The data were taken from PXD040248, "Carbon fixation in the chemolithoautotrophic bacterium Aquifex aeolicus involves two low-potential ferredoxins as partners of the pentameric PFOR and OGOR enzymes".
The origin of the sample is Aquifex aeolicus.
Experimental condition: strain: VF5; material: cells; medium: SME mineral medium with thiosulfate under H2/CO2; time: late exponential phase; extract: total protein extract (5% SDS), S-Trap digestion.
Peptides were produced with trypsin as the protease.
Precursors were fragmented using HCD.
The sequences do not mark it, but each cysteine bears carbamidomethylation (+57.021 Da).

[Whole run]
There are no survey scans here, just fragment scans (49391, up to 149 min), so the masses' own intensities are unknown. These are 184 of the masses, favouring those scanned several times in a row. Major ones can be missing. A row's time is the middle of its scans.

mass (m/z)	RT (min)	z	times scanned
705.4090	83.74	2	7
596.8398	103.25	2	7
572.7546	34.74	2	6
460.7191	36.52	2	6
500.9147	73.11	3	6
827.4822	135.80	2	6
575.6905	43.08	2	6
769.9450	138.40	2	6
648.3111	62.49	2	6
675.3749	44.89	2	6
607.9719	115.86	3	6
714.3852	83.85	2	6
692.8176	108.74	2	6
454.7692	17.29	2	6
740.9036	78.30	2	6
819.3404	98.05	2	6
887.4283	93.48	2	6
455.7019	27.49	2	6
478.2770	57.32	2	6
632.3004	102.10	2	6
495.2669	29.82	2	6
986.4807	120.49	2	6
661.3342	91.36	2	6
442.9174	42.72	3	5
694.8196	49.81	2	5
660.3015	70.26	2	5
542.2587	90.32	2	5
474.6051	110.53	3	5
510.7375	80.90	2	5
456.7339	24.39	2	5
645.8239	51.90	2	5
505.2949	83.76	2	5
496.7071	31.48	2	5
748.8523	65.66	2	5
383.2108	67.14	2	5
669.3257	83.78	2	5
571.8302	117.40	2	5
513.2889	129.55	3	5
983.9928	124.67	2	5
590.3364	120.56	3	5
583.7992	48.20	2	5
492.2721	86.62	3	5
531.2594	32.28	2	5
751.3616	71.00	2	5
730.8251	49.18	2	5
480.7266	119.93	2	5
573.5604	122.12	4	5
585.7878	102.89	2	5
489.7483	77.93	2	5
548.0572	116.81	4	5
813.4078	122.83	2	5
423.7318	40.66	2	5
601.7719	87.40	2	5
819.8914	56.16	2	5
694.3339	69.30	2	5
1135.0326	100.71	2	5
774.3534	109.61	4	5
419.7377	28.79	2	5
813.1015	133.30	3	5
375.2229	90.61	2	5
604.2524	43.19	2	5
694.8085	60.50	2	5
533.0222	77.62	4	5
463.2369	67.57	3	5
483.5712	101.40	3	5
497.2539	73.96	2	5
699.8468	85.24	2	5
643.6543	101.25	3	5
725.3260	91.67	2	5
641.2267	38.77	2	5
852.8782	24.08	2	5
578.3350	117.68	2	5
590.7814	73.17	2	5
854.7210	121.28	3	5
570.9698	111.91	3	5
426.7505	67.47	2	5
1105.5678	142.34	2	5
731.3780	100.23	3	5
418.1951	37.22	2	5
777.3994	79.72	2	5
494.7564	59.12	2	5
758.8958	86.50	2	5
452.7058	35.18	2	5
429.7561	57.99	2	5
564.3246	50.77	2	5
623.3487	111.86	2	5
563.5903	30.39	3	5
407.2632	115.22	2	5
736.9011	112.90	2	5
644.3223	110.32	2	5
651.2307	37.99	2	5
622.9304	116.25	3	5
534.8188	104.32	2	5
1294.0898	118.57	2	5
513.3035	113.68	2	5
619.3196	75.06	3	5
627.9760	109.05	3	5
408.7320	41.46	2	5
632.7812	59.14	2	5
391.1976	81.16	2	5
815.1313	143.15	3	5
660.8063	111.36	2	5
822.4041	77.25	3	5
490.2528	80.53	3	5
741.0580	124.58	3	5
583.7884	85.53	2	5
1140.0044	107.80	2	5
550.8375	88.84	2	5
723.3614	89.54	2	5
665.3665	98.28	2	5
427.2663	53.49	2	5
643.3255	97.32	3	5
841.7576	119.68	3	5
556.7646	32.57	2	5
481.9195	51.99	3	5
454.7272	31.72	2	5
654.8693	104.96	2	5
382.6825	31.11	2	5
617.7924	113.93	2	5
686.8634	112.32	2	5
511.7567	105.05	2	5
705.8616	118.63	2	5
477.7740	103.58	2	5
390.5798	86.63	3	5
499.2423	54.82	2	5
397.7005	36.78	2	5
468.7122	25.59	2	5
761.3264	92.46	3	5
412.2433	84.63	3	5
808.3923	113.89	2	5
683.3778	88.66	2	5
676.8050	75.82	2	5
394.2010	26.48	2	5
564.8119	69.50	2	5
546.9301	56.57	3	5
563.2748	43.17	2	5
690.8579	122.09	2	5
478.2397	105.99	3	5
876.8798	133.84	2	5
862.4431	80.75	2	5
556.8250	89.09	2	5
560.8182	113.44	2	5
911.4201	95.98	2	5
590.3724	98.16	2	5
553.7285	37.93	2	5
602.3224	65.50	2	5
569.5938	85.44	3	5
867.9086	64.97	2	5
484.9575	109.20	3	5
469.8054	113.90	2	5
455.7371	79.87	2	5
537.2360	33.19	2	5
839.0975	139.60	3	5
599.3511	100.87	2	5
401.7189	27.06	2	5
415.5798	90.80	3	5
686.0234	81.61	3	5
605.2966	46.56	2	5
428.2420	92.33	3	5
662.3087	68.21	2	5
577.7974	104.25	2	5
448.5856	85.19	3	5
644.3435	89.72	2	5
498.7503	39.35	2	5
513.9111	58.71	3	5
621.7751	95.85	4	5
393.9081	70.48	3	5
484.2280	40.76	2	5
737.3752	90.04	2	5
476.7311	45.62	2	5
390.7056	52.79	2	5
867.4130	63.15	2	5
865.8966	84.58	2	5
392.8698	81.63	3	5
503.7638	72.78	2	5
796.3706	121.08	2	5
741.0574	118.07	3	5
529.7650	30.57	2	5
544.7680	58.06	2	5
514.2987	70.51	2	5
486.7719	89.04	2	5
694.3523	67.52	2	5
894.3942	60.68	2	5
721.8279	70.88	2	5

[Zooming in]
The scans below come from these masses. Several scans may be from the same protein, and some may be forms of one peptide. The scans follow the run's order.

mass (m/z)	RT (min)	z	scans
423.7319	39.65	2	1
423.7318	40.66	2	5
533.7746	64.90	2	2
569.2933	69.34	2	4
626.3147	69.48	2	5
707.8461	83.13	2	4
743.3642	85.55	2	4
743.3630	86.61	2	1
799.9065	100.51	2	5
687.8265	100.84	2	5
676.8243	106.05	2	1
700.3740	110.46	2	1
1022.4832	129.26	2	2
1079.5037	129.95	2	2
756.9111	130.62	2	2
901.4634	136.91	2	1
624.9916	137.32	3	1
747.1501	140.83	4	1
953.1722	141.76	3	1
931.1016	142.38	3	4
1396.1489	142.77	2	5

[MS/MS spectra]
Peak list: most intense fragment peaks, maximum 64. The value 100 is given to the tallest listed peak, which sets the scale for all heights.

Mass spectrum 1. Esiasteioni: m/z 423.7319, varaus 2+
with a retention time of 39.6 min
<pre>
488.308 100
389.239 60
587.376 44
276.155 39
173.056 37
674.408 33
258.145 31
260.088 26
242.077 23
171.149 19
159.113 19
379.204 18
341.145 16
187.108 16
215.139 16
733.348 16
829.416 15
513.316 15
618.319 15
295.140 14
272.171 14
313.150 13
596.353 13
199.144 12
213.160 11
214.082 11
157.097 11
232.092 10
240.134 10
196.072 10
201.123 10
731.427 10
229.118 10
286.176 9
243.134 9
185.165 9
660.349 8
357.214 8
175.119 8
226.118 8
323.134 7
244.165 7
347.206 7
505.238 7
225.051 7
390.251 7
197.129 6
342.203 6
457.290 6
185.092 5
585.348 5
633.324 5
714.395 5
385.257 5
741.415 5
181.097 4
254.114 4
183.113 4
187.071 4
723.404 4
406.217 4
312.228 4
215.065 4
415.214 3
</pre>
Assigned peaks: [(159.113, "internal-SV-CO"), (171.149, "internal-VV-CO"), (173.056, "b2+"), (185.165, "internal-VL-CO"), (187.108, "internal-SV"), (199.144, "internal-VV"), (213.160, "internal-VL"), (215.139, "internal-LE-CO"), (232.092, "a3+"), (242.077, "b3-H2O+"), (243.134, "internal-LE"), (258.145, "y2-H2O+"), (260.088, "b3+"), (276.155, "y2+"), (286.176, "internal-SVV"), (312.228, "internal-VVL"), (341.145, "b4-H2O+"), (342.203, "internal-VLE"), (357.214, "y7-H2O++"), (389.239, "y3+"), (415.214, "precursor-NH3++"), (488.308, "y4+"), (587.376, "y5+"), (674.408, "y6+"), (731.427, "y7+")]
Candidate sequences:
1. DGSVVLEK	near certain, 99%

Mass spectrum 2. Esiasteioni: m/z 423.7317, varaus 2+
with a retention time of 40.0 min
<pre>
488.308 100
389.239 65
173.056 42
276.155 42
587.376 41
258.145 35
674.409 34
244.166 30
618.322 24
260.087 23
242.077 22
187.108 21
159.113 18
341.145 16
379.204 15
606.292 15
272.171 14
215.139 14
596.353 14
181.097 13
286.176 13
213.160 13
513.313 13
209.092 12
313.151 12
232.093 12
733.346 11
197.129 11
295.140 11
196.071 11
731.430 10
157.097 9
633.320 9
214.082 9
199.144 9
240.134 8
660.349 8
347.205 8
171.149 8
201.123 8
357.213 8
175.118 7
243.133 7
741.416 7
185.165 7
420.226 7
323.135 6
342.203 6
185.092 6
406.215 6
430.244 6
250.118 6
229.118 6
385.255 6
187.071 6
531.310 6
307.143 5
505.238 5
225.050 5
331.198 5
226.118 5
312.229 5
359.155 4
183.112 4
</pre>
Same precursor as scan 1 and at about the same time. Recurring here: that scan's b2+, b3+, y2+, y3+, y4+, y5+, y6+ and y7+.
Assigned peaks: [(159.113, "internal-SV-CO"), (171.149, "internal-VV-CO"), (173.056, "b2+"), (185.165, "internal-VL-CO"), (187.108, "internal-SV"), (199.144, "internal-VV"), (213.160, "internal-VL"), (215.139, "internal-LE-CO"), (232.093, "a3+"), (242.077, "b3-H2O+"), (243.133, "internal-LE"), (258.145, "y2-H2O+"), (260.087, "b3+"), (276.155, "y2+"), (286.176, "internal-SVV"), (312.229, "internal-VVL"), (341.145, "b4-H2O+"), (342.203, "internal-VLE"), (357.213, "y7-H2O++"), (359.155, "b4+"), (389.239, "y3+"), (488.308, "y4+"), (587.376, "y5+"), (674.409, "y6+"), (731.430, "y7+")]
Candidate sequences:
1. DGSVVLEK	near certain, 99%

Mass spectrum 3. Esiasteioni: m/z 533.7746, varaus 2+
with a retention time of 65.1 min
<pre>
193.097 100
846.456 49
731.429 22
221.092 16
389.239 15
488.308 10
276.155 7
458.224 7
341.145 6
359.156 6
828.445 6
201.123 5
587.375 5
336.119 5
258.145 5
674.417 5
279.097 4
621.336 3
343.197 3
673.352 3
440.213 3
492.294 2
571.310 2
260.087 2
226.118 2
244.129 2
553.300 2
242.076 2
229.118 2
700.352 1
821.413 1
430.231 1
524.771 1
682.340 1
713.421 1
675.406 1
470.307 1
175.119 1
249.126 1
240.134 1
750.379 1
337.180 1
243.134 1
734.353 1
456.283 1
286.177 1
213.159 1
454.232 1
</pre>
Relative to scan 1, the neutral mass is about 220.09 Da heavier. Recurring here: scan 1's y2+, y3+, y4+, y5+ and y7+.
Assigned peaks: [(193.097, "a2+"), (213.159, "internal-VL"), (221.092, "b2+"), (226.118, "internal-GSV-H2O"), (242.076, "internal-DGS-H2O"), (243.134, "internal-LE"), (244.129, "internal-GSV"), (258.145, "y2-H2O+"), (260.087, "internal-DGS"), (276.155, "y2+"), (279.097, "internal-YD"), (286.177, "internal-SVV"), (336.119, "b3+"), (343.197, "internal-GSVV"), (359.156, "internal-DGSV"), (389.239, "y3+"), (488.308, "y4+"), (524.771, "precursor-H2O++"), (587.375, "y5+"), (713.421, "y7-H2O+"), (731.429, "y7+"), (828.445, "y8-H2O+"), (846.456, "y8+")]
Candidate sequences:
1. GYDGSVVLEK	near certain, 99%

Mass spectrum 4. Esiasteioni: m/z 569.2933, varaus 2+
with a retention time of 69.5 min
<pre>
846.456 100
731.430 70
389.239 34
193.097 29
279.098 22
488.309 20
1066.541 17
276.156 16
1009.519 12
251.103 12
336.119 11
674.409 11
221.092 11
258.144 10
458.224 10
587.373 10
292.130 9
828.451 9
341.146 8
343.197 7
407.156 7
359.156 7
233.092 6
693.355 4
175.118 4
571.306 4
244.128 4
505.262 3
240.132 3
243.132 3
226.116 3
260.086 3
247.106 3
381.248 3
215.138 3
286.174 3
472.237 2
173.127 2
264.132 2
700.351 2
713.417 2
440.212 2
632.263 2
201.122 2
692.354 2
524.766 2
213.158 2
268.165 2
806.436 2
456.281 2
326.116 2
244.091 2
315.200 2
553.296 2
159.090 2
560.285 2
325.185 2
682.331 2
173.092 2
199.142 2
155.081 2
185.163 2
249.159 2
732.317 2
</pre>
Compared with scan 3, this peptide measures about 71.04 Da heavier. Shared peaks include scan 3's y2+, y3+, y4+, y5+, y7+ and y8+. Shifted by that mass: scan 3's b2+ to 292.130 (b3+ here), b3+ to 407.156 (b4+ here).
Assigned peaks: [(185.163, "internal-VL-CO"), (193.097, "internal-GY-CO"), (199.142, "internal-VV"), (213.158, "internal-VL"), (215.138, "internal-LE-CO"), (221.092, "internal-GY"), (226.116, "internal-GSV-H2O"), (243.132, "internal-LE"), (244.128, "internal-GSV"), (251.103, "internal-YD-CO"), (258.144, "y2-H2O+"), (260.086, "internal-DGS"), (264.132, "a3+"), (268.165, "internal-SVV-H2O"), (276.156, "y2+"), (279.098, "internal-YD"), (286.174, "internal-SVV"), (292.130, "b3+"), (336.119, "internal-GYD"), (343.197, "internal-GSVV"), (359.156, "internal-DGSV"), (389.239, "y3+"), (407.156, "b4+"), (488.309, "y4+"), (505.262, "y9++"), (524.766, "y10-H2O++"), (560.285, "precursor-H2O++"), (587.373, "y5+"), (632.263, "b7-H2O+"), (674.409, "y6+"), (713.417, "y7-H2O+"), (731.430, "y7+"), (828.451, "y8-H2O+"), (846.456, "y8+"), (1009.519, "y9+"), (1066.541, "y10+")]
Candidate sequences:
1. AGYDGSVVLEK	near certain, 99%

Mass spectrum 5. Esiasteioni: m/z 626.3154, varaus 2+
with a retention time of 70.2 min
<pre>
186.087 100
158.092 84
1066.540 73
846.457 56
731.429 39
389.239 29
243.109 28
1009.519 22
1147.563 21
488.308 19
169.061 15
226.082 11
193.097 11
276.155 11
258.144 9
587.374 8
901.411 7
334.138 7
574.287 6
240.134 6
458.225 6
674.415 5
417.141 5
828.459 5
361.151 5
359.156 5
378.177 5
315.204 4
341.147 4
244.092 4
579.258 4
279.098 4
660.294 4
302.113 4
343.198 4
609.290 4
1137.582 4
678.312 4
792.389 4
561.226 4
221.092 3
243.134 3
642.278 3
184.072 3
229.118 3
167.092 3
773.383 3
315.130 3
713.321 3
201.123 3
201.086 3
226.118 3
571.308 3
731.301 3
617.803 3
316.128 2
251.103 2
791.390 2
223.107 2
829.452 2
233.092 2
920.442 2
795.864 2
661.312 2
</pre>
Against scan 4, the neutral mass is about 114.04 Da heavier. Recurring here: scan 4's y2+, y3+, y4+, y5+, y7+, y8+, y9+ and y10+.
Assigned peaks: [(158.092, "a2+"), (169.061, "b2-NH3+"), (186.087, "b2+"), (193.097, "internal-GY-CO"), (221.092, "internal-GY"), (226.082, "b3-NH3+"), (243.109, "b3+"), (243.134, "internal-LE"), (251.103, "internal-YD-CO"), (258.144, "y2-H2O+"), (276.155, "y2+"), (279.098, "internal-YD"), (343.198, "internal-GSVV"), (359.156, "internal-DGSV"), (389.239, "y3+"), (488.308, "y4+"), (587.374, "y5+"), (617.803, "precursor-NH3++"), (731.429, "y7+"), (846.457, "y8+"), (1009.519, "y9+"), (1066.540, "y10+"), (1137.582, "y11+")]
Candidate sequences:
1. NAGYDGSVVLEK	near certain, 99%

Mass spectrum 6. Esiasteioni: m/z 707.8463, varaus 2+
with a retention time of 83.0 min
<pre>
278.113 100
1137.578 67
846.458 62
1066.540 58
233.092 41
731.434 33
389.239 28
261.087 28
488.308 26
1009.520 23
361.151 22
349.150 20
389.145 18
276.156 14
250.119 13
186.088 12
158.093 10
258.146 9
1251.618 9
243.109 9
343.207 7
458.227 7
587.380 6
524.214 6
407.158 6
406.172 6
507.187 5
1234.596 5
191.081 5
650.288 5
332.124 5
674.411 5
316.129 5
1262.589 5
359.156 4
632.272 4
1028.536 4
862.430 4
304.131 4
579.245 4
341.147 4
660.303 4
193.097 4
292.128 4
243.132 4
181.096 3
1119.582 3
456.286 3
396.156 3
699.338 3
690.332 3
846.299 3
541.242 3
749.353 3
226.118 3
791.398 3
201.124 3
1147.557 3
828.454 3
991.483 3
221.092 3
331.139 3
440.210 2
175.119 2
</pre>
Against scan 5, the neutral mass is about 163.06 Da heavier. The peaks in common include that scan's y3+, y4+, y5+, y7+, y8+, y9+, y10+ and y11+. Moved by the same mass: scan 5's b2+ to 349.150 (b3+ here), b3+ to 406.172 (b4+ here).
Assigned peaks: [(158.093, "internal-NA-CO"), (186.088, "internal-NA"), (193.097, "internal-GY-CO"), (221.092, "internal-GY"), (243.109, "internal-NAG"), (243.132, "internal-LE"), (250.119, "a2+"), (258.146, "y2-H2O+"), (261.087, "b2-NH3+"), (276.156, "y2+"), (278.113, "b2+"), (292.128, "internal-AGY"), (331.139, "b3-H2O+"), (332.124, "b3-NH3+"), (349.150, "b3+"), (359.156, "internal-DGSV"), (389.145, "b4-NH3+"), (389.239, "y3+"), (406.172, "b4+"), (407.158, "internal-AGYD"), (488.308, "y4+"), (587.380, "y5+"), (674.411, "y6+"), (699.338, "precursor-NH3++"), (731.434, "y7+"), (846.458, "y8+"), (1009.520, "y9+"), (1066.540, "y10+"), (1137.578, "y11+"), (1234.596, "y12-NH3+"), (1251.618, "y12+")]
Candidate sequences:
1. YNAGYDGSVVLEK	near certain, 99%

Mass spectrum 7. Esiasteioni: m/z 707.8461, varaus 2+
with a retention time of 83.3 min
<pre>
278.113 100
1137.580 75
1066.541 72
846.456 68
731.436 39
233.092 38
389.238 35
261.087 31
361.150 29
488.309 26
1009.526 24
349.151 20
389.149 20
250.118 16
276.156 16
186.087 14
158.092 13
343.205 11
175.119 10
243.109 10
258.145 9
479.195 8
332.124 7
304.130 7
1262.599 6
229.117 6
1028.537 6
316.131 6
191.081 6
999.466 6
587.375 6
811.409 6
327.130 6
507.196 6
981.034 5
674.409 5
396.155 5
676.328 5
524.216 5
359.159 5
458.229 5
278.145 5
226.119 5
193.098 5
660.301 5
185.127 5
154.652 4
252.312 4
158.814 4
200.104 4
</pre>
The same precursor as scan 6 and at about the same time. Recurring here: scan 6's y4+, y5+, y6+, y7+, y8+, y9+, y10+ and y11+.
Assigned peaks: [(158.092, "internal-NA-CO"), (186.087, "internal-NA"), (243.109, "internal-NAG"), (250.118, "a2+"), (258.145, "y2-H2O+"), (261.087, "b2-NH3+"), (276.156, "y2+"), (278.113, "b2+"), (332.124, "b3-NH3+"), (349.151, "b3+"), (359.159, "internal-DGSV"), (389.149, "b4-NH3+"), (389.238, "y3+"), (488.309, "y4+"), (587.375, "y5+"), (674.409, "y6+"), (731.436, "y7+"), (846.456, "y8+"), (1009.526, "y9+"), (1066.541, "y10+"), (1137.580, "y11+")]
Candidate sequences:
1. YNAGYDGSVVLEK	near certain, 99%

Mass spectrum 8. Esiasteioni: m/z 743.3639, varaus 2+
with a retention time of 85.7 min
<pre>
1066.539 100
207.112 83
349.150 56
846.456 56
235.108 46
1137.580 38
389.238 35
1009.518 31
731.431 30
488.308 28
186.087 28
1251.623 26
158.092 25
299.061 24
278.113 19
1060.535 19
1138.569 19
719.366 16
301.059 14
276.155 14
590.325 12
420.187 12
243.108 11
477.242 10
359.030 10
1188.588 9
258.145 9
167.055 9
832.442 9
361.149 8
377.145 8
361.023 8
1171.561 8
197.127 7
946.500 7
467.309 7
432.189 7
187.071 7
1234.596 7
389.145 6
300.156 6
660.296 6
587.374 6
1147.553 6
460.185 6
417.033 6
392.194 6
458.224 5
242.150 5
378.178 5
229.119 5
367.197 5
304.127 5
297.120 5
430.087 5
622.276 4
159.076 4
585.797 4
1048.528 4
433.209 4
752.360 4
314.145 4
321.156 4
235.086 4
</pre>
Compared with scan 6, the neutral mass is about 71.04 Da heavier. The peaks in common include that scan's y4+, y5+, y7+, y8+, y9+, y10+, y11+ and y12+. Moved by the same mass: that scan's b2+ to 349.150 (b3+ here), b3+ to 420.187 (b4+ here).
Assigned peaks: [(158.092, "internal-NA-CO"), (186.087, "internal-NA"), (207.112, "a2+"), (235.108, "b2+"), (243.108, "internal-NAG"), (258.145, "y2-H2O+"), (276.155, "y2+"), (278.113, "internal-YN"), (321.156, "a3+"), (349.150, "b3+"), (389.238, "y3+"), (392.194, "a4+"), (420.187, "b4+"), (460.185, "b5-NH3+"), (488.308, "y4+"), (587.374, "y5+"), (731.431, "y7+"), (846.456, "y8+"), (1009.518, "y9+"), (1048.528, "y10-H2O+"), (1066.539, "y10+"), (1137.580, "y11+"), (1234.596, "y12-NH3+"), (1251.623, "y12+")]
Candidate sequences:
1. AYNAGYDGSVVLEK	near certain, 99%

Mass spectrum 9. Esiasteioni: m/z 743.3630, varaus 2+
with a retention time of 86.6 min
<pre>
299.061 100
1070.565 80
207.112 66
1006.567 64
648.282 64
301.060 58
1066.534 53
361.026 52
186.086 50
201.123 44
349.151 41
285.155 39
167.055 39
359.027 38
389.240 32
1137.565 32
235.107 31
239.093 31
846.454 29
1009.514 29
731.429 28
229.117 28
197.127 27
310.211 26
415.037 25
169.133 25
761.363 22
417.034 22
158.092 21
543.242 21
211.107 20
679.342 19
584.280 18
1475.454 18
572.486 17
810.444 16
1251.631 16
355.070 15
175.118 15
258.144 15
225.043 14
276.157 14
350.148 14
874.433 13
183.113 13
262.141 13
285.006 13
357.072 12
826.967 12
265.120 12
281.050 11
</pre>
The same precursor as scan 8. The peaks in common include scan 8's y2+, y3+, y7+, y8+, y9+, y10+, y11+ and y12+.
Assigned peaks: [(207.112, "a2+"), (235.107, "b2+"), (258.144, "y2-H2O+"), (276.157, "y2+"), (349.151, "b3+"), (389.240, "y3+"), (731.429, "y7+"), (846.454, "y8+"), (1009.514, "y9+"), (1066.534, "y10+"), (1137.565, "y11+"), (1251.631, "y12+")]
Candidate sequences:
1. AYNAGYDGSVVLEK	near certain, 99%

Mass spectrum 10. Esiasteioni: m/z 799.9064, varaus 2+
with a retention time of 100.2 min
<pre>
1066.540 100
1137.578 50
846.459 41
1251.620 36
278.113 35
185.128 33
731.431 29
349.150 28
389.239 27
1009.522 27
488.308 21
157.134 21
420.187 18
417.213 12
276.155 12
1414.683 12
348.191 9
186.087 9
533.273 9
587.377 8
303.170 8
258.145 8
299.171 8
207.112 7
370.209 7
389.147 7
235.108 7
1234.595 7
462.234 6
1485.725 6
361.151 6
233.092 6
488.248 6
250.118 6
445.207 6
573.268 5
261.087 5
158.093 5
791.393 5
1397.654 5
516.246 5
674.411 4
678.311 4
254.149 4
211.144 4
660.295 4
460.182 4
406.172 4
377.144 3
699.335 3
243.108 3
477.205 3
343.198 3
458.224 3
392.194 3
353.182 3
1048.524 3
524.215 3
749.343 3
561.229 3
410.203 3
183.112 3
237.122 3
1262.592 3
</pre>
Compared with scan 8, the neutral mass is about 113.09 Da heavier. Recurring here: that scan's y4+, y5+, y7+, y8+, y9+, y10+, y11+ and y12+. Moved by the same mass: scan 8's b2+ to 348.191 (b3+ here), b3+ to 462.234 (b4+ here), b4+ to 533.273 (b5+ here).
Assigned peaks: [(157.134, "a2+"), (158.093, "internal-NA-CO"), (185.128, "b2+"), (186.087, "internal-NA"), (207.112, "internal-AY-CO"), (235.108, "internal-AY"), (243.108, "internal-NAG"), (250.118, "internal-YN-CO"), (258.145, "y2-H2O+"), (276.155, "y2+"), (278.113, "internal-YN"), (343.198, "internal-GSVV"), (348.191, "b3+"), (349.150, "internal-AYN"), (389.239, "y3+"), (406.172, "internal-YNAG"), (420.187, "internal-AYNA"), (445.207, "b4-NH3+"), (462.234, "b4+"), (488.308, "y4+"), (516.246, "b5-NH3+"), (533.273, "b5+"), (573.268, "b6-NH3+"), (587.377, "y5+"), (674.411, "y6+"), (699.335, "y13-NH3++"), (731.431, "y7+"), (791.393, "precursor-NH3++"), (846.459, "y8+"), (1009.522, "y9+"), (1048.524, "y10-H2O+"), (1066.540, "y10+"), (1137.578, "y11+"), (1234.595, "y12-NH3+"), (1251.620, "y12+"), (1397.654, "y13-NH3+"), (1414.683, "y13+"), (1485.725, "y14+")]
Candidate sequences:
1. IAYNAGYDGSVVLEK	near certain, 99%

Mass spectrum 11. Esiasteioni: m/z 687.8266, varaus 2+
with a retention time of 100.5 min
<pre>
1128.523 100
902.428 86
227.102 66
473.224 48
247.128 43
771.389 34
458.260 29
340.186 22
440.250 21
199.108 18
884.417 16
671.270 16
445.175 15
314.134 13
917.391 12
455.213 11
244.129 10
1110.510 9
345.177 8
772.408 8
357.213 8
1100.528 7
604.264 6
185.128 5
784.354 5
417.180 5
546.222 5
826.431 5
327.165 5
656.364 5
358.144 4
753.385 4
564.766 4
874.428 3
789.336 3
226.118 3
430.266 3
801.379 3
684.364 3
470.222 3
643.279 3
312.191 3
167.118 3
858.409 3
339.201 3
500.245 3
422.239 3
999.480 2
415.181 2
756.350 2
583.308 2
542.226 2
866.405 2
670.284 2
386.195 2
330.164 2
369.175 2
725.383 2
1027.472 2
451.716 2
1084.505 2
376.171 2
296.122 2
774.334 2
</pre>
Assigned peaks: [(199.108, "internal-TP"), (226.118, "b2-H2O+"), (227.102, "b2-NH3+"), (244.129, "b2+"), (247.128, "y2+"), (296.122, "internal-PTD-H2O"), (312.191, "internal-ITP"), (314.134, "internal-PTD"), (330.164, "internal-DIT"), (339.201, "b3-H2O+"), (340.186, "b3-NH3+"), (357.213, "b3+"), (358.144, "internal-MPE"), (376.171, "y3+"), (386.195, "b7++"), (415.181, "internal-TPTD"), (430.266, "a4+"), (440.250, "b4-H2O+"), (445.175, "internal-PTDM"), (451.716, "b8++"), (455.213, "y4-H2O+"), (458.260, "b4+"), (473.224, "y4+"), (500.245, "b9++"), (542.226, "internal-PTDMP"), (564.766, "b10++"), (604.264, "y5+"), (656.364, "b6+"), (671.270, "internal-PTDMPE"), (771.389, "b7+"), (874.428, "a8+"), (884.417, "b8-H2O+"), (902.428, "b8+"), (917.391, "y8+"), (999.480, "b9+"), (1100.528, "a10+"), (1110.510, "b10-H2O+"), (1128.523, "b10+")]
Candidate sequences:
1. KDITPTDMPELD	near certain, 99%

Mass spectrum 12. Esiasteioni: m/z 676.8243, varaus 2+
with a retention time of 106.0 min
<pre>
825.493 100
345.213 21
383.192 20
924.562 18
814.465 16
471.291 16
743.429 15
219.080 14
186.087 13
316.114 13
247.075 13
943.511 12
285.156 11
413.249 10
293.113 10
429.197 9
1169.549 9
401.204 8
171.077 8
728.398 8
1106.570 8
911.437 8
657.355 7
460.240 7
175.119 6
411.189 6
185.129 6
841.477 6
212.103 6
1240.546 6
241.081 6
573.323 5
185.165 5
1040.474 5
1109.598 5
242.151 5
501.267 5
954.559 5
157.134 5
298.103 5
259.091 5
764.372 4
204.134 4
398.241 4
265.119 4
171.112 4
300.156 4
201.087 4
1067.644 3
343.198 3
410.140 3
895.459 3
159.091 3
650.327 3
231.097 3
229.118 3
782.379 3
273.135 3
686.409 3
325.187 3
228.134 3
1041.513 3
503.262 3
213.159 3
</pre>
Assigned peaks: [(219.080, "a2+"), (242.151, "internal-AGI"), (247.075, "b2+"), (345.213, "y3+"), (410.140, "b3+"), (460.240, "y4+"), (573.323, "y5+"), (686.409, "y6+"), (743.429, "y7+"), (814.465, "y8+"), (943.511, "y9+"), (1106.570, "y10+")]
Candidate sequences:
1. DMYEAGIIDPTK	near certain, 99%

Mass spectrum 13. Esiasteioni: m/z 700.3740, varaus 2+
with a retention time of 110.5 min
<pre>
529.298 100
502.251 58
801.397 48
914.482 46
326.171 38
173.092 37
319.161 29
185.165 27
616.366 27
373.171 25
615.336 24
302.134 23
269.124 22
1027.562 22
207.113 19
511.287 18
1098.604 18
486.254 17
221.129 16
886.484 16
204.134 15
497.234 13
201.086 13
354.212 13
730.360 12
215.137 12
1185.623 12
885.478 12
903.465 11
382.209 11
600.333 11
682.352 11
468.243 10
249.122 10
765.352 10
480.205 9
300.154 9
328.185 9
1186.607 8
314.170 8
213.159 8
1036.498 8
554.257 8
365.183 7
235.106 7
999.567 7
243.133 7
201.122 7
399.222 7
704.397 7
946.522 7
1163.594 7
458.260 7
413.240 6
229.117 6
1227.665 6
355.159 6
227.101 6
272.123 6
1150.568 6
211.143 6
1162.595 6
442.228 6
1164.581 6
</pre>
Assigned peaks: [(173.092, "b2+"), (272.123, "internal-AEA"), (300.154, "internal-IAD"), (302.134, "b3+"), (314.170, "internal-EAL"), (326.171, "internal-DLP"), (355.159, "b4-H2O+"), (373.171, "b4+"), (413.240, "internal-LIAD"), (458.260, "a5+"), (468.243, "b5-H2O+"), (486.254, "b5+"), (502.251, "y4+"), (615.336, "y5+"), (730.360, "y6+"), (801.397, "y7+"), (914.482, "y8+"), (1027.562, "y9+"), (1098.604, "y10+")]
Candidate sequences:
1. TAEALIADLPEEK	very likely, 90%

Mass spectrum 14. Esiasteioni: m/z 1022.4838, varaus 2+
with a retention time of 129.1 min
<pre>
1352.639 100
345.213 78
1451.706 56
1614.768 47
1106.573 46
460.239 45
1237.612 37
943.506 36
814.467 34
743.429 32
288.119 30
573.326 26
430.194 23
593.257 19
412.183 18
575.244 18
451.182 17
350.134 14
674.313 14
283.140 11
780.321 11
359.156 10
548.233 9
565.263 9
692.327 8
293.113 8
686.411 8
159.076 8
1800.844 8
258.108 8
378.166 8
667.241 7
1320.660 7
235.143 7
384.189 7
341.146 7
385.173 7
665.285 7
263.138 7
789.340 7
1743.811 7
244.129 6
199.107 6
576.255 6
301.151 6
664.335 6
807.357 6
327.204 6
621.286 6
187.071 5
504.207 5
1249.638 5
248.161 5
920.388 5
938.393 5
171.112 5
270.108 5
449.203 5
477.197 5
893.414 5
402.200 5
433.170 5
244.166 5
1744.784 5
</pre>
Relative to scan 12, this peptide measures about 691.32 Da heavier. Shared peaks include scan 12's y3+, y4+, y5+, y6+, y7+, y8+, y9+ and y10+. Moved by the same mass: scan 12's b2+ to 938.393 (b9+ here).
Assigned peaks: [(159.076, "internal-TG"), (171.112, "internal-GI"), (187.071, "internal-GE"), (199.107, "internal-PT"), (235.143, "internal-YV-CO"), (244.129, "b3+"), (248.161, "y2+"), (258.108, "internal-EAG"), (263.138, "internal-YV"), (270.108, "internal-TGE-H2O"), (283.140, "b4-H2O+"), (288.119, "internal-TGE"), (293.113, "internal-EY"), (301.151, "b4+"), (327.204, "y3-H2O+"), (345.213, "y3+"), (350.134, "internal-GEY"), (359.156, "internal-ATGE"), (378.166, "internal-YVD"), (402.200, "a5+"), (412.183, "b5-H2O+"), (430.194, "b5+"), (449.203, "internal-GEYV"), (451.182, "internal-TGEY"), (460.239, "y4+"), (565.263, "a6+"), (573.326, "y5+"), (575.244, "b6-H2O+"), (593.257, "b6+"), (664.335, "a7+"), (674.313, "b7-H2O+"), (686.411, "y6+"), (692.327, "b7+"), (743.429, "y7+"), (789.340, "b8-H2O+"), (807.357, "b8+"), (814.467, "y8+"), (920.388, "b9-H2O+"), (938.393, "b9+"), (943.506, "y9+"), (1106.573, "y10+"), (1237.612, "y11+"), (1352.639, "y12+"), (1451.706, "y13+"), (1614.768, "y14+"), (1743.811, "y15+"), (1800.844, "y16+")]
Candidate sequences:
1. AATGEYVDMYEAGIIDPTK	near certain, 99%

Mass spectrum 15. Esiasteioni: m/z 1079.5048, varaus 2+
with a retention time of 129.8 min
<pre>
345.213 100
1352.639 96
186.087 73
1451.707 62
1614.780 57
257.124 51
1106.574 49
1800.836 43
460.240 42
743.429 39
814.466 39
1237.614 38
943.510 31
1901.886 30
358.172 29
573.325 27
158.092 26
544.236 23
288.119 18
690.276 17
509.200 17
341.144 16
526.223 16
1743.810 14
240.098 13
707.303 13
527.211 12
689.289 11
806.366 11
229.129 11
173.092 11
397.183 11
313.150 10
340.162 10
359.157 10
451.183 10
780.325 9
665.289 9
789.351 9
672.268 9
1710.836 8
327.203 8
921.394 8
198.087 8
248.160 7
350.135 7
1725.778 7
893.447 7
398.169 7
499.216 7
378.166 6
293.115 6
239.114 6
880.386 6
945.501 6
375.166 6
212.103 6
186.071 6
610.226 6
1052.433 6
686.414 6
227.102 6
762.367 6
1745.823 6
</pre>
Against scan 14, the neutral mass is about 114.04 Da heavier. The peaks in common include scan 14's y9+, y10+, y11+, y12+, y13+, y14+, y15+ and y16+. Moved by the same mass: scan 14's b3+ to 358.172 (b4+ here), b5+ to 544.236 (b6+ here), b6+ to 707.303 (b7+ here), b7+ to 806.366 (b8+ here), b8+ to 921.394 (b9+ here).
Assigned peaks: [(158.092, "a2+"), (173.092, "internal-AT"), (186.087, "b2+"), (229.129, "a3+"), (239.114, "b3-H2O+"), (240.098, "b3-NH3+"), (248.160, "y2+"), (257.124, "b3+"), (288.119, "internal-TGE"), (293.115, "internal-EY"), (327.203, "y3-H2O+"), (340.162, "b4-H2O+"), (341.144, "b4-NH3+"), (345.213, "y3+"), (350.135, "internal-GEY"), (358.172, "b4+"), (359.157, "internal-ATGE"), (378.166, "internal-YVD"), (397.183, "b5-H2O+"), (398.169, "b5-NH3+"), (451.183, "internal-TGEY"), (460.240, "y4+"), (526.223, "b6-H2O+"), (527.211, "b6-NH3+"), (544.236, "b6+"), (573.325, "y5+"), (686.414, "y6+"), (689.289, "b7-H2O+"), (690.276, "b7-NH3+"), (707.303, "b7+"), (743.429, "y7+"), (806.366, "b8+"), (814.466, "y8+"), (921.394, "b9+"), (943.510, "y9+"), (1052.433, "b10+"), (1106.574, "y10+"), (1237.614, "y11+"), (1352.639, "y12+"), (1451.707, "y13+"), (1614.780, "y14+"), (1743.810, "y15+"), (1800.836, "y16+"), (1901.886, "y17+")]
Candidate sequences:
1. NAATGEYVDMYEAGIIDPTK	near certain, 99%

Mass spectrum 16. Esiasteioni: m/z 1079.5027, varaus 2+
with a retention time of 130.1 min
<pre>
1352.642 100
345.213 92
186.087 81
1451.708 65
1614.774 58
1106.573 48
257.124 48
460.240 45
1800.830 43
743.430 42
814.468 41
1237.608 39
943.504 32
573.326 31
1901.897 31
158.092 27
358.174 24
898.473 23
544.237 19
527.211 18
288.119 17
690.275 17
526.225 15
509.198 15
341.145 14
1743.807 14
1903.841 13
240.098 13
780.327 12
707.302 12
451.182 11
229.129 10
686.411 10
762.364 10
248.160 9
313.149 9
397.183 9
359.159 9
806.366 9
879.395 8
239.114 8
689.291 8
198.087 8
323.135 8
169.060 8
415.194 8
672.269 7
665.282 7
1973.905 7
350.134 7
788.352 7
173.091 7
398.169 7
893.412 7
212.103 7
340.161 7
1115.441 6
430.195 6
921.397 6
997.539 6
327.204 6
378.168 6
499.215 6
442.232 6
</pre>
Same precursor as scan 15 and at about the same time. Shared peaks include scan 15's y10+, y11+, y12+, y13+, y14+, y15+, y16+ and y17+.
Assigned peaks: [(158.092, "a2+"), (169.060, "b2-NH3+"), (173.091, "internal-AT"), (186.087, "b2+"), (229.129, "a3+"), (239.114, "b3-H2O+"), (240.098, "b3-NH3+"), (248.160, "y2+"), (257.124, "b3+"), (288.119, "internal-TGE"), (327.204, "y3-H2O+"), (340.161, "b4-H2O+"), (341.145, "b4-NH3+"), (345.213, "y3+"), (350.134, "internal-GEY"), (358.174, "b4+"), (359.159, "internal-ATGE"), (378.168, "internal-YVD"), (397.183, "b5-H2O+"), (398.169, "b5-NH3+"), (415.194, "b5+"), (442.232, "y4-H2O+"), (451.182, "internal-TGEY"), (460.240, "y4+"), (526.225, "b6-H2O+"), (527.211, "b6-NH3+"), (544.237, "b6+"), (573.326, "y5+"), (686.411, "y6+"), (689.291, "b7-H2O+"), (690.275, "b7-NH3+"), (707.302, "b7+"), (743.430, "y7+"), (788.352, "b8-H2O+"), (806.366, "b8+"), (814.468, "y8+"), (921.397, "b9+"), (943.504, "y9+"), (1106.573, "y10+"), (1237.608, "y11+"), (1352.642, "y12+"), (1451.708, "y13+"), (1614.774, "y14+"), (1743.807, "y15+"), (1800.830, "y16+"), (1901.897, "y17+")]
Candidate sequences:
1. NAATGEYVDMYEAGIIDPTK	near certain, 99%

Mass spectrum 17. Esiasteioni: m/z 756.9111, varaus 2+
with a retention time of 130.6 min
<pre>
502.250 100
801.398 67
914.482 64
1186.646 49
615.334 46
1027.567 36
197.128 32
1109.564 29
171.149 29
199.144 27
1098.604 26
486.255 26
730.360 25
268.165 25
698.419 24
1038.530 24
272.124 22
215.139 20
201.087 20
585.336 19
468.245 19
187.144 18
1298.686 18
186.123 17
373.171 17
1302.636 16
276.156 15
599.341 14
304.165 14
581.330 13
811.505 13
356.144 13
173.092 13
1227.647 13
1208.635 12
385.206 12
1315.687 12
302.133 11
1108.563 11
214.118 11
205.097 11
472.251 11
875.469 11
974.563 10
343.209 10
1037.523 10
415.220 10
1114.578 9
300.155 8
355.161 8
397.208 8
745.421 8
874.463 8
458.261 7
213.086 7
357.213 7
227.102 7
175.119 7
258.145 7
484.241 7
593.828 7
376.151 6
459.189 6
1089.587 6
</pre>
Relative to scan 13, this peptide measures about 113.07 Da heavier. Shared peaks include that scan's y4+, y5+, y6+, y7+, y8+, y9+ and y10+. Shifted by that mass: scan 13's b4+ to 486.255 (b5+ here), b5+ to 599.341 (b6+ here).
Assigned peaks: [(173.092, "internal-TA"), (187.144, "a2+"), (197.128, "b2-H2O+"), (201.087, "internal-AE"), (215.139, "b2+"), (227.102, "internal-PE"), (258.145, "y2-H2O+"), (268.165, "b3-H2O+"), (272.124, "internal-AEA"), (276.156, "y2+"), (300.155, "internal-IAD"), (302.133, "internal-TAE"), (356.144, "internal-PEE"), (373.171, "internal-TAEA"), (385.206, "internal-AEAL"), (397.208, "b4-H2O+"), (415.220, "b4+"), (458.261, "a5+"), (468.245, "b5-H2O+"), (484.241, "y4-H2O+"), (486.255, "b5+"), (502.250, "y4+"), (581.330, "b6-H2O+"), (599.341, "b6+"), (615.334, "y5+"), (730.360, "y6+"), (801.398, "y7+"), (914.482, "y8+"), (1027.567, "y9+"), (1098.604, "y10+"), (1227.647, "y11+"), (1298.686, "y12+")]
Candidate sequences:
1. LTAEALIADLPEEK	near certain, 99%

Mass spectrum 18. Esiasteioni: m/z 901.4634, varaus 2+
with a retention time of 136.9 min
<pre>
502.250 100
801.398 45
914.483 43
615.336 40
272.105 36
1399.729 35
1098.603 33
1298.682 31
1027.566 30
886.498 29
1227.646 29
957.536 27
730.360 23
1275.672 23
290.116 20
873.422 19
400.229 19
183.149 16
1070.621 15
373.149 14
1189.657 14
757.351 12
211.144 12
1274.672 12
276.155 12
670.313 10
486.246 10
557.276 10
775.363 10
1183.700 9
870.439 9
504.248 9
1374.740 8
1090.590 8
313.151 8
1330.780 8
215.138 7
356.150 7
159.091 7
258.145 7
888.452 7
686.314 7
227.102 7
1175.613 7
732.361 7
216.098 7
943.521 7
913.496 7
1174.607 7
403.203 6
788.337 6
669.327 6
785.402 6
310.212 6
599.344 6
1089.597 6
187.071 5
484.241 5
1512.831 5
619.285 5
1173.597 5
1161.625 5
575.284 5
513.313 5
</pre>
Compared with scan 17, the neutral mass is about 289.10 Da heavier. Shared peaks include scan 17's y5+, y6+, y7+, y8+, y9+, y10+, y11+ and y12+. Moved by the same mass: that scan's b2+ to 504.248 (b5+ here), b5+ to 775.363 (b8+ here), b6+ to 888.452 (b9+ here).
Assigned peaks: [(183.149, "internal-LP-CO"), (187.071, "internal-AD"), (211.144, "internal-LP"), (215.138, "internal-LT"), (227.102, "internal-PE"), (258.145, "y2-H2O+"), (272.105, "b3-H2O+"), (276.155, "y2+"), (290.116, "b3+"), (403.203, "b4+"), (484.241, "y4-H2O+"), (502.250, "y4+"), (504.248, "b5+"), (557.276, "b6-H2O+"), (575.284, "b6+"), (615.336, "y5+"), (686.314, "b7-H2O+"), (730.360, "y6+"), (757.351, "b8-H2O+"), (775.363, "b8+"), (801.398, "y7+"), (870.439, "b9-H2O+"), (888.452, "b9+"), (914.483, "y8+"), (1027.566, "y9+"), (1098.603, "y10+"), (1227.646, "y11+"), (1298.682, "y12+"), (1399.729, "y13+")]
Candidate sequences:
1. GTMLTAEALIADLPEEK	near certain, 99%

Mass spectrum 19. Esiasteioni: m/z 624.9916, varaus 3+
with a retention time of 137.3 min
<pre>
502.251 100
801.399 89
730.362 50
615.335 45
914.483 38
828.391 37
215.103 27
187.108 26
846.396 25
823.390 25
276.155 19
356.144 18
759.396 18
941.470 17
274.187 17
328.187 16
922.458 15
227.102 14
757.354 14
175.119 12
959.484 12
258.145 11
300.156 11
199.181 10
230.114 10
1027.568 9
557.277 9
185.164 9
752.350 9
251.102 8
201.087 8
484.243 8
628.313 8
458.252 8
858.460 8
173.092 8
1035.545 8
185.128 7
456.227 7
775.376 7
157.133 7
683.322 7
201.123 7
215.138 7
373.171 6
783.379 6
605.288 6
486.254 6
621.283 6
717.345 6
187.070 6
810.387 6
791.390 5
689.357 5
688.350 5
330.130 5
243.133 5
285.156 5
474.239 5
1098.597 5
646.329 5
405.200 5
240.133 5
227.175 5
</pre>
Relative to scan 18, this peptide measures about 71.04 Da heavier. Recurring here: that scan's y2+, y4+, y5+, y6+, y7+, y8+, y9+ and y10+. Shifted by that mass: that scan's b4+ to 474.239 (b5+ here), b6+ to 646.329 (b7+ here), b8+ to 846.396 (b9+ here), b9+ to 959.484 (b10+ here).
Assigned peaks: [(157.133, "internal-AL-CO"), (173.092, "internal-TA"), (185.128, "internal-AL"), (187.070, "internal-AD"), (199.181, "internal-LI-CO"), (201.087, "internal-AE"), (215.138, "internal-LT"), (227.102, "internal-PE"), (227.175, "internal-LI"), (230.114, "b3+"), (258.145, "y2-H2O+"), (276.155, "y2+"), (300.156, "internal-IAD"), (356.144, "internal-PEE"), (373.171, "internal-TAEA"), (405.200, "y3+"), (456.227, "b5-H2O+"), (474.239, "b5+"), (484.243, "y4-H2O+"), (502.251, "y4+"), (557.277, "b6-H2O+"), (615.335, "y5+"), (628.313, "b7-H2O+"), (646.329, "b7+"), (730.362, "y6+"), (757.354, "b8-H2O+"), (801.399, "y7+"), (828.391, "b9-H2O+"), (846.396, "b9+"), (914.483, "y8+"), (941.470, "b10-H2O+"), (959.484, "b10+"), (1027.568, "y9+"), (1098.597, "y10+")]
Candidate sequences:
1. AGTMLTAEALIADLPEEK	near certain, 99%

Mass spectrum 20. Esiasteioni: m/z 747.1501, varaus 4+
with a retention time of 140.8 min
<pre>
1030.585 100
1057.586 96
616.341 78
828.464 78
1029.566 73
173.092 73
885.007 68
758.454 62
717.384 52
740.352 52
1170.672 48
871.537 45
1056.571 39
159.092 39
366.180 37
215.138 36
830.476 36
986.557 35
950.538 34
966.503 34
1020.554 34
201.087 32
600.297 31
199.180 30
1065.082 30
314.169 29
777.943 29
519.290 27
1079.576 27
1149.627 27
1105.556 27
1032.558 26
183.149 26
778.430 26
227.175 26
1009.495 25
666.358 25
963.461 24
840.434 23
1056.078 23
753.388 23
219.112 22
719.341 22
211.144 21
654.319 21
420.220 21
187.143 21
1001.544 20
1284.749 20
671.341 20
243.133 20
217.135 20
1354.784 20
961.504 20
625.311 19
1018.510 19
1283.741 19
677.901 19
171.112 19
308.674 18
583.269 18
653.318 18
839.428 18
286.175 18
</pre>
Assigned peaks: [(171.112, "internal-VA"), (173.092, "b2+"), (183.149, "internal-LP-CO"), (187.143, "internal-LT-CO"), (199.180, "internal-LI-CO"), (201.087, "internal-AE"), (211.144, "internal-LP"), (215.138, "internal-LT"), (227.175, "internal-LI"), (243.133, "internal-IE"), (286.175, "b3+"), (314.169, "internal-AIE"), (583.269, "b6-NH3+"), (600.297, "b6+"), (653.318, "b7-H2O+"), (654.319, "b7-NH3+"), (671.341, "b7+"), (677.901, "y12++"), (740.352, "b8-H2O+"), (758.454, "y6+"), (777.943, "y14++"), (828.464, "y15++"), (839.428, "b9-H2O+"), (871.537, "y7+"), (885.007, "y16++"), (950.538, "y17++"), (986.557, "y8+"), (1020.554, "y19-H2O++"), (1029.566, "y19++"), (1056.078, "y20-H2O++"), (1056.571, "y20-NH3++"), (1057.586, "y9+"), (1065.082, "y20++"), (1149.627, "y22-NH3++"), (1170.672, "y10+"), (1283.741, "y11+"), (1284.749, "y11+ isotope"), (1354.784, "y12+")]
Candidate sequences:
1. TAIENAASVAGTMLTAEALIADLPEEKKK	near certain, 99%

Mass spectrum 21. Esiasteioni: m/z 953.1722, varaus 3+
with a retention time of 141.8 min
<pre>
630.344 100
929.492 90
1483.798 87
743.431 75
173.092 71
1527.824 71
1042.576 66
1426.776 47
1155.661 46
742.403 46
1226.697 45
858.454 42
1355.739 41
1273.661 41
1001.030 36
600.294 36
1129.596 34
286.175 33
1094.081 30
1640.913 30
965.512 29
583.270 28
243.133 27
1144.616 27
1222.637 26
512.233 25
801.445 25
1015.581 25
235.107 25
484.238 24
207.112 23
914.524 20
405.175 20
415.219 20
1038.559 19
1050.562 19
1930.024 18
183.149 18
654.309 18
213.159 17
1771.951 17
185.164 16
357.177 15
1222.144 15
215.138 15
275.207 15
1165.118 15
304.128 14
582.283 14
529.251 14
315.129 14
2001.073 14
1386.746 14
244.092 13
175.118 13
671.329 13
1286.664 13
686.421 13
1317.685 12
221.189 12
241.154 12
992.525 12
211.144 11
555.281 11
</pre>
Relative to scan 20, the neutral mass is about 128.08 Da lighter. Shared peaks include scan 20's b2+, b3+, b6+ and b7+. Moved by the same mass, divided by the ion's charge: scan 20's y9+ to 929.492 (y8+ here), y10+ to 1042.576 (y9+ here), y11+ to 1155.661 (y10+ here), y12+ to 1226.697 (y11+ here), y19++ to 965.512 (y18++ here).
Assigned peaks: [(173.092, "b2+"), (183.149, "internal-LP-CO"), (211.144, "internal-LP"), (215.138, "internal-LT"), (243.133, "internal-IE"), (244.092, "internal-EN"), (275.207, "y2+"), (286.175, "b3+"), (315.129, "internal-ENA"), (357.177, "internal-IEN"), (415.219, "b4+"), (484.238, "internal-PEEK"), (512.233, "b5-NH3+"), (582.283, "b6-H2O+"), (583.270, "b6-NH3+"), (600.294, "b6+"), (630.344, "y5+"), (654.309, "b7-NH3+"), (671.329, "b7+"), (743.431, "y6+"), (858.454, "y7+"), (929.492, "y8+"), (965.512, "y18++"), (992.525, "y19-NH3++"), (1001.030, "y19++"), (1042.576, "y9+"), (1050.562, "y20++"), (1094.081, "y21++"), (1129.596, "y22++"), (1155.661, "y10+"), (1165.118, "y23++"), (1222.144, "y24++"), (1222.637, "y24++ isotope"), (1226.697, "y11+"), (1286.664, "y25++"), (1355.739, "y12+"), (1426.776, "y13+"), (1527.824, "y14+"), (1640.913, "y15+"), (1771.951, "y16+"), (1930.024, "y18+")]
Candidate sequences:
1. TAIENAASVAGTMLTAEALIADLPEEKK	very likely, 90%

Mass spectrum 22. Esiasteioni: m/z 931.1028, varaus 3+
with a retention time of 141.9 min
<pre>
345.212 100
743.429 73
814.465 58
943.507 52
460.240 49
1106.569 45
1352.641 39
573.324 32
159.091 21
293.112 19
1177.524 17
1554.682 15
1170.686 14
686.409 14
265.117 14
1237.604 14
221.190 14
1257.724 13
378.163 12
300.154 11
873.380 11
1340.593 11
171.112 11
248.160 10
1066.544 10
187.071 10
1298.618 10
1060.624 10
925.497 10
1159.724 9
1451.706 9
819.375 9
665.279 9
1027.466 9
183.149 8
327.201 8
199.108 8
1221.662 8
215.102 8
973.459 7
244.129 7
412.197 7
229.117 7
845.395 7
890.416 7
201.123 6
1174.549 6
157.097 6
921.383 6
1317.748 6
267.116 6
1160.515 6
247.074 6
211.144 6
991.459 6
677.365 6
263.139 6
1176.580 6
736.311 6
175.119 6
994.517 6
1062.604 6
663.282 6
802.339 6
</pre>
Relative to scan 15, the neutral mass is about 633.29 Da heavier. The peaks in common include that scan's y6+, y7+, y8+, y9+, y10+, y11+, y12+ and y13+. Moved by the same mass: scan 15's b2+ to 819.375 (b8+ here), b3+ to 890.416 (b9+ here), b4+ to 991.459 (b10+ here), b6+ to 1177.524 (b12+ here), b7+ to 1340.593 (b13+ here).
Assigned peaks: [(157.097, "b2+"), (159.091, "imm W"), (171.112, "internal-GI"), (187.071, "internal-GE"), (199.108, "internal-PT"), (201.123, "internal-ID-CO"), (215.102, "internal-VD"), (229.117, "internal-ID"), (244.129, "b3+"), (247.074, "internal-DM"), (248.160, "y2+"), (263.139, "internal-YV"), (265.117, "internal-EY-CO"), (293.112, "internal-EY"), (327.201, "y3-H2O+"), (345.212, "y3+"), (378.163, "internal-YVD"), (412.197, "b4-H2O+"), (460.240, "y4+"), (573.324, "y5+"), (686.409, "y6+"), (743.429, "y7+"), (814.465, "y8+"), (819.375, "b8+"), (873.380, "b9-NH3+"), (890.416, "b9+"), (925.497, "y9-H2O+"), (943.507, "y9+"), (973.459, "b10-H2O+"), (991.459, "b10+"), (1106.569, "y10+"), (1177.524, "b12+"), (1237.604, "y11+"), (1340.593, "b13+"), (1352.641, "y12+"), (1451.706, "y13+"), (1554.682, "b15+")]
Candidate sequences:
1. GVSWGFNAATGEYVDMYEAGIIDPTK	near certain, 99%

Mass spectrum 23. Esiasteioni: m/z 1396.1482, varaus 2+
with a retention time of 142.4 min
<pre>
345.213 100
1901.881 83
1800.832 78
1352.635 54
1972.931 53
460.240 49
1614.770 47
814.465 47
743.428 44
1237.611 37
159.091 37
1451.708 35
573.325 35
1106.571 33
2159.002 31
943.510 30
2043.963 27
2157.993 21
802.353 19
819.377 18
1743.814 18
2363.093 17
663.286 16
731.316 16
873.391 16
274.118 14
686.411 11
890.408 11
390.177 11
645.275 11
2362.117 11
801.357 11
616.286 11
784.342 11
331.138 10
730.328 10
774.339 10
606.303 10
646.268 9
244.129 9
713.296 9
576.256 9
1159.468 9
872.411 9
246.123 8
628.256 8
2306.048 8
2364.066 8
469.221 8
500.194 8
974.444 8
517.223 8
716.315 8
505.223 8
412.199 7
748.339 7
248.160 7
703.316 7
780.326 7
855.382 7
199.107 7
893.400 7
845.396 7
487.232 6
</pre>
The same neutral mass as scan 22, in a different charge state. Shared peaks include that scan's y6+, y7+, y8+, y9+, y10+, y11+, y12+ and y13+.
Assigned peaks: [(159.091, "imm W"), (199.107, "internal-PT"), (244.129, "b3+"), (246.123, "internal-SW-CO"), (248.160, "y2+"), (274.118, "internal-SW"), (331.138, "internal-SWG"), (345.213, "y3+"), (390.177, "internal-GFNA"), (412.199, "b4-H2O+"), (460.240, "y4+"), (469.221, "b5-H2O+"), (487.232, "b5+"), (573.325, "y5+"), (616.286, "b6-H2O+"), (686.411, "y6+"), (730.328, "b7-H2O+"), (731.316, "b7-NH3+"), (743.428, "y7+"), (748.339, "b7+"), (802.353, "b8-NH3+"), (814.465, "y8+"), (819.377, "b8+"), (872.411, "y15++"), (873.391, "b9-NH3+"), (890.408, "b9+"), (943.510, "y9+"), (974.444, "b10-NH3+"), (1106.571, "y10+"), (1237.611, "y11+"), (1352.635, "y12+"), (1451.708, "y13+"), (1614.770, "y14+"), (1743.814, "y15+"), (1800.832, "y16+"), (1901.881, "y17+"), (1972.931, "y18+"), (2043.963, "y19+"), (2157.993, "y20+"), (2159.002, "y20+ isotope")]
Candidate sequences:
1. GVSWGFNAATGEYVDMYEAGIIDPTK	near certain, 99%

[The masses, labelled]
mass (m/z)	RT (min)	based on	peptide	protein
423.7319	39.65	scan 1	DGSVVLEK	groEL
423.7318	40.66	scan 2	DGSVVLEK	groEL
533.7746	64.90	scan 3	GYDGSVVLEK	groEL
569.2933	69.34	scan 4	AGYDGSVVLEK	groEL
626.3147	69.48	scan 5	NAGYDGSVVLEK	groEL
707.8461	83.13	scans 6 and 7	YNAGYDGSVVLEK	groEL
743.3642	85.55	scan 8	AYNAGYDGSVVLEK	groEL
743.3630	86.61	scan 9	AYNAGYDGSVVLEK	groEL
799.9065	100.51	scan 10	IAYNAGYDGSVVLEK	groEL
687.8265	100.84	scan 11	KDITPTDMPELD	groEL
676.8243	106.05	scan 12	DMYEAGIIDPTK	groEL
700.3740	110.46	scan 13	TAEALIADLPEEK	groEL
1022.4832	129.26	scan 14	AATGEYVDMYEAGIIDPTK	groEL
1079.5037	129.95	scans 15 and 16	NAATGEYVDMYEAGIIDPTK	groEL
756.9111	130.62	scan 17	LTAEALIADLPEEK	groEL
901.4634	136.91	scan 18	GTMLTAEALIADLPEEK	groEL
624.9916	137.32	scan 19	AGTMLTAEALIADLPEEK	groEL
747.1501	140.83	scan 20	TAIENAASVAGTMLTAEALIADLPEEKKK	groEL
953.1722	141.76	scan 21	TAIENAASVAGTMLTAEALIADLPEEKK	groEL
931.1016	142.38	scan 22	GVSWGFNAATGEYVDMYEAGIIDPTK	groEL
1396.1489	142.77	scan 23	GVSWGFNAATGEYVDMYEAGIIDPTK	groEL

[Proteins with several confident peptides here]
- Scans 1, 2, 3, 4, 5, 6, 7, 8, 9, 10, 11, 12, 13, 14, 15, 16, 17, 18, 19, 20, 21, 22 and 23: 18 peptides of Chaperonin GroEL (groEL, O67943). These scans cover residues 454-468, 477-502 and 506-545 of its 545 residues.